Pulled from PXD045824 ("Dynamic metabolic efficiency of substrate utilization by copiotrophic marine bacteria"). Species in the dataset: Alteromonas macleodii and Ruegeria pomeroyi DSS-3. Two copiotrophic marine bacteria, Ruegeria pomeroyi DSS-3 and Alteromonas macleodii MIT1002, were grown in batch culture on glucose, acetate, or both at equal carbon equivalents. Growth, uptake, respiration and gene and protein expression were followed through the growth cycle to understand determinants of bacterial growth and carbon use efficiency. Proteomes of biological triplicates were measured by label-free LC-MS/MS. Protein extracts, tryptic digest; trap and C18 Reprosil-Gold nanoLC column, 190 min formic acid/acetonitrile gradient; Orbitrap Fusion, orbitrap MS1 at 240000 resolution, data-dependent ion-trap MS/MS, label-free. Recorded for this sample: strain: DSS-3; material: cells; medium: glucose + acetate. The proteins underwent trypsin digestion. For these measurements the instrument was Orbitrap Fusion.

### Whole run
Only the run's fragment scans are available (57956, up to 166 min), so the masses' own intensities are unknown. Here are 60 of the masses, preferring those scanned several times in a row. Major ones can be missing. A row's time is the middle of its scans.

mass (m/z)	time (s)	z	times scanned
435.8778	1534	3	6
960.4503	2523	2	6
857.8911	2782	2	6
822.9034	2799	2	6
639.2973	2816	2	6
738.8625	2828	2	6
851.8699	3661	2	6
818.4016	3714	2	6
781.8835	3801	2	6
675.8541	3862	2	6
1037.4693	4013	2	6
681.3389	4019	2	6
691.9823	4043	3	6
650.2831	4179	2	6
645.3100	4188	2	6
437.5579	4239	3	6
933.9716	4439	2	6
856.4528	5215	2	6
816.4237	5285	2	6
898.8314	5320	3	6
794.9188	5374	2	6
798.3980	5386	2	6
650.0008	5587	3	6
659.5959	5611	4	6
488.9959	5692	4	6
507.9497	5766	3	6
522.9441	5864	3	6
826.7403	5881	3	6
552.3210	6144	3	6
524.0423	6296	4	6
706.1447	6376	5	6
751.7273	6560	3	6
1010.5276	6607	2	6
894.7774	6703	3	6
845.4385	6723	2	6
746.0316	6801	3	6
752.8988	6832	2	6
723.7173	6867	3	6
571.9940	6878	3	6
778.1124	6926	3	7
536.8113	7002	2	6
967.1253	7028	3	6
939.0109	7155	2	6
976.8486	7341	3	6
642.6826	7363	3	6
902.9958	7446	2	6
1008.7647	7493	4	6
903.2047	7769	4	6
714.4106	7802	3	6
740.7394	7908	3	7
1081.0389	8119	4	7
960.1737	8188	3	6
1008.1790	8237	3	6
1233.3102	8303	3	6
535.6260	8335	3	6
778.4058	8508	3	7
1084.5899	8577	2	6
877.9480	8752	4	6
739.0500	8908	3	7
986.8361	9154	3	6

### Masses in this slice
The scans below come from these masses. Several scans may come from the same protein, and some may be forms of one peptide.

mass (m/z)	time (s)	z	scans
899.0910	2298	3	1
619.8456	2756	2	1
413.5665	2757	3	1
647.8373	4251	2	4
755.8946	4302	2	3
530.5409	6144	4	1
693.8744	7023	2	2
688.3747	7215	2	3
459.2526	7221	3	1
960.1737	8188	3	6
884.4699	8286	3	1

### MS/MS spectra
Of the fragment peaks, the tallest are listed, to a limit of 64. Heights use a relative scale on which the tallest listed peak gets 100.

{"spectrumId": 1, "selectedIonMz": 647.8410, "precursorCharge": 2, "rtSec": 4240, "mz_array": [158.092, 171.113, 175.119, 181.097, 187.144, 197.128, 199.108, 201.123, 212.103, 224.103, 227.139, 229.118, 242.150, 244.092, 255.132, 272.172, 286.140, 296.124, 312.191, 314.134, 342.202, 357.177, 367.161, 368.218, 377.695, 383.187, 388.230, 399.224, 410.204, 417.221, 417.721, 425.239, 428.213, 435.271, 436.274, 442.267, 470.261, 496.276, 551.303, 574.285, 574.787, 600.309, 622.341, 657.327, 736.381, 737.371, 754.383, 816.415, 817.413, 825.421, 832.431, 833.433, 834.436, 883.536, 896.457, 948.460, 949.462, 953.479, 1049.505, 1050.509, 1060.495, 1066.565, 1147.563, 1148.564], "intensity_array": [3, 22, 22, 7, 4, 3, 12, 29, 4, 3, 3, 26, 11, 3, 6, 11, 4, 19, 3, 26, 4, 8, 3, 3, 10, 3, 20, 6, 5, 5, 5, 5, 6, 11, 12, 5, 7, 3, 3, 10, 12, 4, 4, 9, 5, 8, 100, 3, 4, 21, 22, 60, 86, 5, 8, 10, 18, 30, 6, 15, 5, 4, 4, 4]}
First choice: DLLGAAPGPDAAAR [very strong, 99%]
Source protein: Nicotinate-nucleotide--dimethylbenzimidazole phosphoribosyltransferase (cobT, Q5LTJ1)
Marked peaks: 754.383 y8+ | 953.479 y11+ | 201.123 a2+ | 229.118 b2+ | 175.119 y1+ | 825.421 y9+ | 388.230 y4+ | 242.150 internal LGA | 377.695 y8++ | 657.327 y7+ | 896.457 y10+ | 470.261 b5+ | 399.224 b4+ | 442.267 a5+ | 600.309 y6+ | 342.202 b3+ | 1066.565 y12+ | 367.161 internal PGPD | 158.092 y1-NH3+

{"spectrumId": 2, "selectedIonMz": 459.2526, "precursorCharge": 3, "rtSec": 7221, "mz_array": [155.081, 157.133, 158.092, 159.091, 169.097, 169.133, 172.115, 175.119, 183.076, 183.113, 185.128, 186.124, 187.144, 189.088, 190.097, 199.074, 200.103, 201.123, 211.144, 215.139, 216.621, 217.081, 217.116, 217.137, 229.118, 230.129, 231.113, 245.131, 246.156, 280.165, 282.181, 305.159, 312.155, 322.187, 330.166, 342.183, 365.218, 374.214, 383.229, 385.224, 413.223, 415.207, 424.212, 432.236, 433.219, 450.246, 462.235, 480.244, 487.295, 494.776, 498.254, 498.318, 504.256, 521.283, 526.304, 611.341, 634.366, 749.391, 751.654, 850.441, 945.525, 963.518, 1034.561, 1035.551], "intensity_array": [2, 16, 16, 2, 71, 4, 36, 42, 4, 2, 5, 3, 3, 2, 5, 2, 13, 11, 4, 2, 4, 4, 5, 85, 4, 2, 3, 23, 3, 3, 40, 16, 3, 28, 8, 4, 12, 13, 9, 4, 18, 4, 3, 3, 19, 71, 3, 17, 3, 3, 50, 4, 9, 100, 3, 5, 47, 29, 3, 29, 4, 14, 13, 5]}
First choice: MLPALTDLAQFR [very strong, 99%]
Source protein: Nicotinate-nucleotide--dimethylbenzimidazole phosphoribosyltransferase (cobT, Q5LTJ1)
Marked peaks: 521.283 y4+ | 217.137 a2+ | 169.097 internal PA | 450.246 y3+ | 498.254 internal PALTD | 634.366 y5+ | 175.119 y1+ | 282.181 internal LPA | 850.441 y7+ | 749.391 y6+ | 322.187 y2+ | 245.131 b2+ | 433.219 y3-NH3+ | 413.223 b4+ | 158.092 y1-NH3+ | 305.159 y2-NH3+ | 157.133 internal AL-CO | 963.518 y8+ | 1034.561 y9+ | 200.103 internal AQ | 201.123 internal DL-CO | 504.256 y4-NH3+ | 383.229 internal PALT | 330.166 internal LTD | 185.128 internal AL | 611.341 internal PALTDL | 217.116 y3-NH3++ | 385.224 a4+ | 229.118 internal DL | 342.183 b3+ | 217.081 internal TD | 211.144 internal LP | 432.236 y3-H2O+ | 526.304 b5+ | 312.155 internal LTD-H2O | 187.144 internal LT-CO | 215.139 internal LT | 189.088 internal TD-CO

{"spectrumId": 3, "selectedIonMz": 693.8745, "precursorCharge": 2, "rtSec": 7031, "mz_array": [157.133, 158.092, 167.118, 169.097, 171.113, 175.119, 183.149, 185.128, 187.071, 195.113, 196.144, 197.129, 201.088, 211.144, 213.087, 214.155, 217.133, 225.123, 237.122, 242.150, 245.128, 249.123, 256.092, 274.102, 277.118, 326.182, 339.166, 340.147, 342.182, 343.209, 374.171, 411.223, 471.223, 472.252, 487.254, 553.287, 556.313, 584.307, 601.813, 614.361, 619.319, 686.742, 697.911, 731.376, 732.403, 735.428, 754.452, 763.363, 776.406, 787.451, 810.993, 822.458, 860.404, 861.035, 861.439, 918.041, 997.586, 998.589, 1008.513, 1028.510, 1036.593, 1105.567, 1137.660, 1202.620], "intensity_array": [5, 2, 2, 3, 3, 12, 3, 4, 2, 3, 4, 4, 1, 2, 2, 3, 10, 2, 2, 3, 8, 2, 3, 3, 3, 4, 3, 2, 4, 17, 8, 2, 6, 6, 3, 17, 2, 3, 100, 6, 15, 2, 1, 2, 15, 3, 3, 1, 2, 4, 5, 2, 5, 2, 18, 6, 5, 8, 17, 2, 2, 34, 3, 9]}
First choice: IAPPFELFEPAR [very strong, 99%]
Source protein: TRAP transporter, 4TM/12TM fusion protein (SPO2186, Q5LRE4)
Marked peaks: 601.813 y10++ | 1105.567 y9+ | 861.439 y7+ | 1008.513 y8+ | 343.209 y3+ | 553.287 y9++ | 732.403 y6+ | 619.319 y5+ | 175.119 y1+ | 217.133 internal PF-CO | 1202.620 y10+ | 374.171 internal PFE | 245.128 internal PF | 471.223 internal PPFE | 472.252 y4+ | 157.133 a2+ | 326.182 y3-NH3+ | 185.128 b2+ | 342.182 internal PPF | 277.118 internal FE | 169.097 internal AP | 487.254 internal PFEL | 584.307 internal PPFEL | 195.113 internal PP | 249.123 internal FE-CO | 158.092 y1-NH3+ | 731.376 internal PPFELF | 167.118 b2-H2O+ | 763.363 internal PFELFE

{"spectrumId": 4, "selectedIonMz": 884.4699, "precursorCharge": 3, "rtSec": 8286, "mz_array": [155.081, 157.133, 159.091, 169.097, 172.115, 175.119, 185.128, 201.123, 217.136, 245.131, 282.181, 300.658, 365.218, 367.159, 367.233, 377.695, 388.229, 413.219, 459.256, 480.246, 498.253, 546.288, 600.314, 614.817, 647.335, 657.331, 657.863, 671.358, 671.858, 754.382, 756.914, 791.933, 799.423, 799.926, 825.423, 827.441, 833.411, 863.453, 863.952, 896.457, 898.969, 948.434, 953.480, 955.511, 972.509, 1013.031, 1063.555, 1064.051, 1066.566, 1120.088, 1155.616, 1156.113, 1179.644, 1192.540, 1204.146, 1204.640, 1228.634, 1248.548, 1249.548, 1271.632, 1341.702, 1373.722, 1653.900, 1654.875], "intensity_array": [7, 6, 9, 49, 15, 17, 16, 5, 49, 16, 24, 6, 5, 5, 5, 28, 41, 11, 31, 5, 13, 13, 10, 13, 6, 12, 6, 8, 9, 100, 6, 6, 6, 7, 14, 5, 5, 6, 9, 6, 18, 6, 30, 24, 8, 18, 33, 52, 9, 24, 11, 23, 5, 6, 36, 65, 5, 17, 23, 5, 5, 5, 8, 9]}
Relative to scan 2, the neutral mass is about 1275.65 Da heavier. The peaks in common include that scan's b2+, b4+ and y1+.
First choice: MLPALTDLAQFRDLLGAAPGPDAAAR [very strong, 99%]
Source protein: Nicotinate-nucleotide--dimethylbenzimidazole phosphoribosyltransferase (cobT, Q5LTJ1)
Marked peaks: 754.382 y8+ | 1204.640 y24++ isotope | 1064.051 y21++ isotope | 169.097 internal PA | 217.136 a2+ | 388.229 y4+ | 1204.146 y24++ | 1063.555 y21++ | 953.480 y11+ | 377.695 y8++ | 282.181 internal LPA | 1120.088 y22++ | 955.511 y19++ | 1156.113 y23++ isotope | 898.969 y18++ | 1013.031 y20++ | 175.119 y1+ | 245.131 b2+ | 825.423 y9+ | 498.253 internal PALTD | 657.331 y7+ | 413.219 b4+ | 1155.616 y23++ | 600.314 y6+ | 863.952 y17++ isotope | 1066.566 y12+ | 155.081 internal PG | 799.926 y16++ isotope | 896.457 y10+ | 863.453 y17++ | 799.423 y16++ | 300.658 y6++ | 367.159 internal PGPD | 1179.644 y13+
Likely interfering peptide: IAVSLAEGTQMNAIGGADDWTSPGGTK/3 at m/z 883.09, with 185.128 b2+ | 459.256 y5+ | 546.288 y6+ | 647.335 y7+ | 833.411 y8+ | 948.434 y9+ | 1248.548 y13+

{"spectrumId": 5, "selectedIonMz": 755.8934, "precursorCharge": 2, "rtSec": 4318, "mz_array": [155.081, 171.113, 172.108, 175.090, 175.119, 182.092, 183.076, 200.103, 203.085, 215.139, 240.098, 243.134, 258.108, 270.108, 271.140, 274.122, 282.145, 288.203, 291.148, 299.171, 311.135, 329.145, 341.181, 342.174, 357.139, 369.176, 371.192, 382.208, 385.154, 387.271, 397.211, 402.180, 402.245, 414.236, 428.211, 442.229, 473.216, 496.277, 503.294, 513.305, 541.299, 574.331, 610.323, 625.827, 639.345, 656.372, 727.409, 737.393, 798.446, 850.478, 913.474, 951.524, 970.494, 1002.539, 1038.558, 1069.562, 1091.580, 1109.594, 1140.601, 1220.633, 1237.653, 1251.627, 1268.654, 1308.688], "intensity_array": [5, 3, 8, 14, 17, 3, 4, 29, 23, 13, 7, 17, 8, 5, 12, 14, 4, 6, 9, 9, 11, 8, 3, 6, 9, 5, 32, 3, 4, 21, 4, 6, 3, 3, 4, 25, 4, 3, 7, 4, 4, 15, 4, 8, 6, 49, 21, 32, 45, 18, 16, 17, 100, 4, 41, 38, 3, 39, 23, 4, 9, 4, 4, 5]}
First choice: LEQAVGDAAPGDVLR [very strong, 99%]
Source protein: TRAP transporter, 4TM/12TM fusion protein (SPO2186, Q5LRE4)
Marked peaks: 970.494 y10+ | 656.372 y6+ | 798.446 y8+ | 1069.562 y11+ | 371.192 b3+ | 200.103 internal QA | 442.229 b4+ | 1140.601 y12+ | 727.409 y7+ | 387.271 y3+ | 175.119 y1+ | 243.134 b2+ | 913.474 y9+ | 215.139 a2+ | 311.135 internal EQA-H2O | 299.171 internal QAV | 625.827 y13-H2O++ | 329.145 internal EQA | 172.108 internal QA-CO | 258.108 internal EQ | 240.098 internal EQ-H2O | 288.203 y2+ | 639.345 y6-NH3+ | 270.108 internal PGD | 155.081 internal PG | 369.176 internal PGDV | 1268.654 y13+ | 541.299 b5+ | 428.211 internal EQAV | 513.305 a5+ | 1251.627 y13-NH3+ | 171.113 internal AV | 414.236 a4+

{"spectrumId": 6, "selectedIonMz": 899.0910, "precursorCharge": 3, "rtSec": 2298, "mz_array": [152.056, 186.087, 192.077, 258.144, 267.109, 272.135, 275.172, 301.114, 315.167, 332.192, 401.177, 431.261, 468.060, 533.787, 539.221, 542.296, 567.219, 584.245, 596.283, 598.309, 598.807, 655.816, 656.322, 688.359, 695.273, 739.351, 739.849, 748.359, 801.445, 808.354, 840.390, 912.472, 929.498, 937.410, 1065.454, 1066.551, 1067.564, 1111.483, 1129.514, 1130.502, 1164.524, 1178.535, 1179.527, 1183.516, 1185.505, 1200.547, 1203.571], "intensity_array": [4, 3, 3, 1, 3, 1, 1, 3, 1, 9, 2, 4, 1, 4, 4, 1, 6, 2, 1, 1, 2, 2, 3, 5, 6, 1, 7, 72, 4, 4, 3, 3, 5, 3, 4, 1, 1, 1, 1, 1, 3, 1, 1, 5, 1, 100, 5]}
First choice: unknown

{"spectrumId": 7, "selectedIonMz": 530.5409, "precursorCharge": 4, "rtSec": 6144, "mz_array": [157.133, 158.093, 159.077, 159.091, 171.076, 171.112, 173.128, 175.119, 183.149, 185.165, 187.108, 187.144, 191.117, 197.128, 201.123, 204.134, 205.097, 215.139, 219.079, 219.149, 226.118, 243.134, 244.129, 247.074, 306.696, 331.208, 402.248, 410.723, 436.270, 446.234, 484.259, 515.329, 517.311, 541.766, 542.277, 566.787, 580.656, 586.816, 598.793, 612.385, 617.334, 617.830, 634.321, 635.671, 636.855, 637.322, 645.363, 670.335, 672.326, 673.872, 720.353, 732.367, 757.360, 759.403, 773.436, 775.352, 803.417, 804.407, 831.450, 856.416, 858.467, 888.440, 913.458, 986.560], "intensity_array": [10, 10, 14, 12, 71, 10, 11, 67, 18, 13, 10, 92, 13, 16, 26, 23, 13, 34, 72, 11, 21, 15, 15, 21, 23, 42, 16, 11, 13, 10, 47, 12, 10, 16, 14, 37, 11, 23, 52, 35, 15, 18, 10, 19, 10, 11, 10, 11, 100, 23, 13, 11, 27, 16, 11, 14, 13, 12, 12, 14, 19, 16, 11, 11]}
First choice: no confident match

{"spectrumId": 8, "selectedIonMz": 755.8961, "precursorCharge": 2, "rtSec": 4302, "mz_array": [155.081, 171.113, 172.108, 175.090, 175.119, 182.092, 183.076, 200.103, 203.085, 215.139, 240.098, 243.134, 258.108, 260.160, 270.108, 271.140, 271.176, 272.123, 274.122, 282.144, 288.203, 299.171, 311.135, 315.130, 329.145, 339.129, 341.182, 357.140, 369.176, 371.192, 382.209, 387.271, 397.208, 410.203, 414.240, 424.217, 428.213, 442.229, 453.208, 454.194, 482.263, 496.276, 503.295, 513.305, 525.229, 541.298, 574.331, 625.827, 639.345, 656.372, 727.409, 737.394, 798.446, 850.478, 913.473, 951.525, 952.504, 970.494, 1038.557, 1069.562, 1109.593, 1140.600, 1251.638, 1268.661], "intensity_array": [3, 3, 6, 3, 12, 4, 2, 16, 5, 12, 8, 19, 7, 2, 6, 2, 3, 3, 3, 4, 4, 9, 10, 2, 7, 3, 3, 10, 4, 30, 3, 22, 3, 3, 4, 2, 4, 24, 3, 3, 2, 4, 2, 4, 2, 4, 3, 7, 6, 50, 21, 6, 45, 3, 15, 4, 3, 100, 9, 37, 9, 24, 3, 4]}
The same precursor as scan 5 and at about the same time. The peaks in common include scan 5's y6+, y7+, y8+, y9+, y10+, y11+, y12+ and y13+.
First choice: LEQAVGDAAPGDVLR [very strong, 99%]
Source protein: TRAP transporter, 4TM/12TM fusion protein (SPO2186, Q5LRE4)
Marked peaks: 970.494 y10+ | 656.372 y6+ | 798.446 y8+ | 1069.562 y11+ | 371.192 b3+ | 1140.600 y12+ | 442.229 b4+ | 387.271 y3+ | 727.409 y7+ | 243.134 b2+ | 200.103 internal QA | 913.473 y9+ | 215.139 a2+ | 175.119 y1+ | 311.135 internal EQA-H2O | 299.171 internal QAV | 240.098 internal EQ-H2O | 329.145 internal EQA | 625.827 y13-H2O++ | 258.108 internal EQ | 172.108 internal QA-CO | 639.345 y6-NH3+ | 270.108 internal PGD | 428.213 internal EQAV | 541.298 b5+ | 369.176 internal PGDV | 1268.661 y13+ | 288.203 y2+ | 513.305 a5+ | 1251.638 y13-NH3+ | 155.081 internal PG | 272.123 internal VGD | 271.176 y2-NH3+ | 171.113 internal AV | 424.217 b4-H2O+ | 482.263 internal PGDVL | 315.130 internal GDAA

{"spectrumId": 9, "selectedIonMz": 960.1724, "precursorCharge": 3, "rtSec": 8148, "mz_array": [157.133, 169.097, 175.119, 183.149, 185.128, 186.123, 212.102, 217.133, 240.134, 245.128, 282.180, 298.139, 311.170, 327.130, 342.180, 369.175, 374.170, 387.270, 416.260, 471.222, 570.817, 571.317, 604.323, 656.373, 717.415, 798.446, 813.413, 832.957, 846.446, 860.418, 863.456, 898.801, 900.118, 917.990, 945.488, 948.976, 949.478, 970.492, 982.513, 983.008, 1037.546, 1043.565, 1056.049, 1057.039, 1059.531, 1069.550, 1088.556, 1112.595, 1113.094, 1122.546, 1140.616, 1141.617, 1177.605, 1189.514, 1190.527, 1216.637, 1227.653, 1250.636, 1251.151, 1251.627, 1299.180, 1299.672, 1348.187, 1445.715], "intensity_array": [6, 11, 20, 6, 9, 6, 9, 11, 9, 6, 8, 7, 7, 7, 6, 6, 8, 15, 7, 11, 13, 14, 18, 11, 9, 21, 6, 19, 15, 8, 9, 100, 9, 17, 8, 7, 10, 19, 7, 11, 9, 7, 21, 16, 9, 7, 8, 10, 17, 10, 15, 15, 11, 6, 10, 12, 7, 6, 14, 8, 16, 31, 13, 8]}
Compared with scan 8, the neutral mass is about 1367.72 Da heavier. Shared peaks include that scan's y1+, y3+, y6+, y8+, y10+, y11+ and y12+.
First choice: IAPPFELFEPARLEQAVGDAAPGDVLR [very strong, 99%]
Source protein: TRAP transporter, 4TM/12TM fusion protein (SPO2186, Q5LRE4)
Marked peaks: 898.801 y25+++ | 1299.672 y24++ isotope | 1056.049 y20++ | 798.446 y8+ | 175.119 y1+ | 970.492 y10+ | 917.990 y18++ | 1113.094 y21++ isotope | 1299.180 y24++ | 1141.617 y12+ isotope | 1140.616 y12+ | 387.270 y3+ | 471.222 internal PPFE | 656.373 y6+ | 983.008 y19++ isotope | 1112.595 y21++ | 185.128 b2+ | 240.134 internal AAP | 374.170 internal PFE | 282.180 b3+ | 1251.627 y13-NH3+ | 1069.550 y11+ | 982.513 y19++ | 298.139 internal EPA | 157.133 a2+ | 1250.636 y23++ | 369.175 internal PGDV | 342.180 internal PPF
Likely interfering peptide: VSPNDFSNDVNPFGTAQEIELGMGLAR/3 at m/z 960.12, with 416.260 y4+ | 604.323 y6+ | 846.446 y8+ | 1189.514 b11+ | 1216.637 y11+

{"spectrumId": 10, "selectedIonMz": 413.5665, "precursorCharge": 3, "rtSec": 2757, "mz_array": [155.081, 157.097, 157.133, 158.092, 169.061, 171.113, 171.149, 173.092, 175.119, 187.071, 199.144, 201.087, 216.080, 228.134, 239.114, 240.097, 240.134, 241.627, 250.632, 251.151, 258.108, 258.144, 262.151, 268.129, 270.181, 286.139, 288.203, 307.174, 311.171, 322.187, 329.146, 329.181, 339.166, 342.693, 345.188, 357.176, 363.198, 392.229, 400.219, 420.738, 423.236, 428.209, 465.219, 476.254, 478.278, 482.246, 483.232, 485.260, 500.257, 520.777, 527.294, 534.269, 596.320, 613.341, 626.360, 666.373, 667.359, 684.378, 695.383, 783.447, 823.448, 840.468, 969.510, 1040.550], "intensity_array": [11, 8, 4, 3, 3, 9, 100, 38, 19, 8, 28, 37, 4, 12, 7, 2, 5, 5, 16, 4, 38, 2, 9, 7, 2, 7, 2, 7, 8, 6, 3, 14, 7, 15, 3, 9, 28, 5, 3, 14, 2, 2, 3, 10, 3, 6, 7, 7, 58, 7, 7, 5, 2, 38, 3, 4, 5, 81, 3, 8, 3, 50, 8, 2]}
First choice: VVAEGVALHTSR [very strong, 99%]
Source protein: Nicotinate-nucleotide--dimethylbenzimidazole phosphoribosyltransferase (cobT, Q5LTJ1)
Marked peaks: 171.149 a2+ | 684.378 y6+ | 500.257 y4+ | 840.468 y8+ | 258.108 internal AEG | 173.092 internal AE-CO | 613.341 y5+ | 201.087 internal AE | 199.144 b2+ | 363.198 y3+ | 175.119 y1+ | 250.632 y4++ | 342.693 y6++ | 420.738 y8++ | 228.134 internal GVA | 476.254 y9-H2O++ | 262.151 y2+ | 357.176 internal VAEG | 171.113 internal VA | 969.510 y9+ | 157.097 internal GV | 187.071 internal EG | 783.447 y7+ | 307.174 y5++ | 520.777 y10++ | 485.260 y9++ | 483.232 y4-NH3+ | 239.114 internal HT | 268.129 internal EGV-H2O | 286.139 internal EGV | 482.246 y4-H2O+ | 322.187 internal ALH | 241.627 y4-H2O++ | 667.359 y6-NH3+ | 392.229 y7++ | 251.151 internal LH | 666.373 y6-H2O+ | 169.061 internal EG-H2O | 823.448 y8-NH3+ | 158.092 y1-NH3+ | 345.188 y3-H2O+ | 240.097 internal AEG-H2O | 423.236 internal ALHT | 1040.550 y10+ | 270.181 b3+ | 596.320 y5-NH3+

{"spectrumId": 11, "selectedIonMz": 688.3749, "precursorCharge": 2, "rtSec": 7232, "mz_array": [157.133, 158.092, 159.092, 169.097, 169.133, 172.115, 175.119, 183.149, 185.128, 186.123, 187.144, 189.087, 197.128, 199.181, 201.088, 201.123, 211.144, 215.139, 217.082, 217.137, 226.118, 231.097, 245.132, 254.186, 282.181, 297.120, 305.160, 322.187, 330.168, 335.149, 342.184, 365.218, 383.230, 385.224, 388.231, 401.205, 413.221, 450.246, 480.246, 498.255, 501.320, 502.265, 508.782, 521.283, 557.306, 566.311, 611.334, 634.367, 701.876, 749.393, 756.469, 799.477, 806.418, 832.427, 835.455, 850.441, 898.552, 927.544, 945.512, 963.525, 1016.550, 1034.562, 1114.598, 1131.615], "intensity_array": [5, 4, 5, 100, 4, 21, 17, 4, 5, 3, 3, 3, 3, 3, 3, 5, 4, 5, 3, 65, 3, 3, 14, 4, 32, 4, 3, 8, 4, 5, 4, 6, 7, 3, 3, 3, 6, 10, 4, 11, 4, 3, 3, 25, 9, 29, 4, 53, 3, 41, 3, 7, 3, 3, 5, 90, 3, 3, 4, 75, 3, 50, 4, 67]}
The same neutral mass as scan 2, at another charge and at about the same time. Shared peaks include scan 2's y2+, y3+, y4+, y5+, y6+, y7+, y8+ and y9+.
First choice: MLPALTDLAQFR [very strong, 99%]
Source protein: Nicotinate-nucleotide--dimethylbenzimidazole phosphoribosyltransferase (cobT, Q5LTJ1)
Marked peaks: 169.097 internal PA | 850.441 y7+ | 963.525 y8+ | 1131.615 y10+ | 217.137 a2+ | 634.367 y5+ | 1034.562 y9+ | 749.393 y6+ | 282.181 internal LPA | 566.311 y10++ | 521.283 y4+ | 175.119 y1+ | 245.132 b2+ | 498.255 internal PALTD | 450.246 y3+ | 557.306 y10-H2O++ | 322.187 y2+ | 383.230 internal PALT | 413.221 b4+ | 185.128 internal AL | 215.139 internal LT | 157.133 internal AL-CO | 158.092 y1-NH3+ | 330.168 internal LTD | 945.512 y8-H2O+ | 183.149 internal LP-CO | 211.144 internal LP | 342.184 b3+ | 1114.598 y10-NH3+ | 305.160 y2-NH3+ | 401.205 internal ALTD | 832.427 y7-H2O+ | 385.224 a4+ | 189.087 internal TD-CO | 217.082 internal TD | 197.128 internal LT-H2O | 1016.550 y9-H2O+ | 508.782 y9-H2O++ | 187.144 internal LT-CO

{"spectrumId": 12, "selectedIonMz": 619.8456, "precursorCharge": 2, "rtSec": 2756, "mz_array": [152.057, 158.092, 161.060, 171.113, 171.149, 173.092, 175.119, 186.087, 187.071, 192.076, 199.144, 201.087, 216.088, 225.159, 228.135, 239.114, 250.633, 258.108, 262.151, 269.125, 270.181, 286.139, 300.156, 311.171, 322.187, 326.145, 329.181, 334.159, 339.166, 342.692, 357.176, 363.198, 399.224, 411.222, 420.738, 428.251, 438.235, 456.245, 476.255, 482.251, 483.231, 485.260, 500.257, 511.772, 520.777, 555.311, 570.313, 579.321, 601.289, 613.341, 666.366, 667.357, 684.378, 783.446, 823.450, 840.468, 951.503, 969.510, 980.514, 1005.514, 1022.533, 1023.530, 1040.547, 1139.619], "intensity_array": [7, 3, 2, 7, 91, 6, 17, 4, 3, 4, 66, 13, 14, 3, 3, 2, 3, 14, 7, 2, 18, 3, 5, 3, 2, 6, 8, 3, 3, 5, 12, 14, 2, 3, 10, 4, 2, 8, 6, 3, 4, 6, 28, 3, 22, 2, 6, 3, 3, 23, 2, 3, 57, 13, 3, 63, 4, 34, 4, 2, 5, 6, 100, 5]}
The same neutral mass as scan 10, at another charge and at about the same time. Recurring here: scan 10's y6++, y7+, y8+, y8++, y9+, y9++, y10+ and y10++.
First choice: VVAEGVALHTSR [very strong, 99%]
Source protein: Nicotinate-nucleotide--dimethylbenzimidazole phosphoribosyltransferase (cobT, Q5LTJ1)
Marked peaks: 1040.547 y10+ | 171.149 a2+ | 199.144 b2+ | 840.468 y8+ | 684.378 y6+ | 969.510 y9+ | 500.257 y4+ | 613.341 y5+ | 520.777 y10++ | 270.181 b3+ | 175.119 y1+ | 258.108 internal AEG | 363.198 y3+ | 201.087 internal AE | 783.446 y7+ | 357.176 internal VAEG | 420.738 y8++ | 456.245 b5+ | 171.113 internal VA | 262.151 y2+ | 476.255 y9-H2O++ | 326.145 internal HTS | 1023.530 y10-NH3+ | 485.260 y9++ | 173.092 internal AE-CO | 570.313 y11++ | 300.156 internal VAE | 1022.533 y10-H2O+ | 1139.619 y11+ | 342.692 y6++ | 951.503 y9-H2O+ | 483.231 y4-NH3+ | 428.251 a5+ | 286.139 internal EGV | 158.092 y1-NH3+ | 511.772 y10-H2O++ | 667.357 y6-NH3+ | 228.135 internal GVA | 482.251 y4-H2O+ | 187.071 internal EG | 555.311 b6+ | 399.224 b4+ | 322.187 internal ALH | 438.235 b5-H2O+ | 666.366 y6-H2O+ | 239.114 internal HT

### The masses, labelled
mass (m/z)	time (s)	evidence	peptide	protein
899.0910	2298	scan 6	unlabelled	-
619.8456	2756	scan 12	VVAEGVALHTSR	cobT
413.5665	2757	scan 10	VVAEGVALHTSR	cobT
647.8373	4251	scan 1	DLLGAAPGPDAAAR	cobT
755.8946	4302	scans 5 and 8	LEQAVGDAAPGDVLR	TRAP transporter, 4TM/12TM fusion protein (Q5LRE4)
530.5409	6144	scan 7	unlabelled	-
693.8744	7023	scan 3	IAPPFELFEPAR	TRAP transporter, 4TM/12TM fusion protein (Q5LRE4)
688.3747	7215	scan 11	MLPALTDLAQFR	cobT
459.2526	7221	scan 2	MLPALTDLAQFR	cobT
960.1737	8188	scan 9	IAPPFELFEPARLEQAVGDAAPGDVLR	TRAP transporter, 4TM/12TM fusion protein (Q5LRE4)
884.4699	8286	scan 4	MLPALTDLAQFRDLLGAAPGPDAAAR	cobT

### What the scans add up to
- Scans 1, 2, 4, 10, 11 and 12: 4 peptides of Nicotinate-nucleotide--dimethylbenzimidazole phosphoribosyltransferase (cobT, Q5LTJ1). These scans cover residues 1-26 and 205-216 of its 336 residues.
- Scans 3, 5, 8 and 9: 3 peptides of TRAP transporter, 4TM/12TM fusion protein (SPO2186, Q5LRE4). These scans cover residues 728-754 of its 869 residues.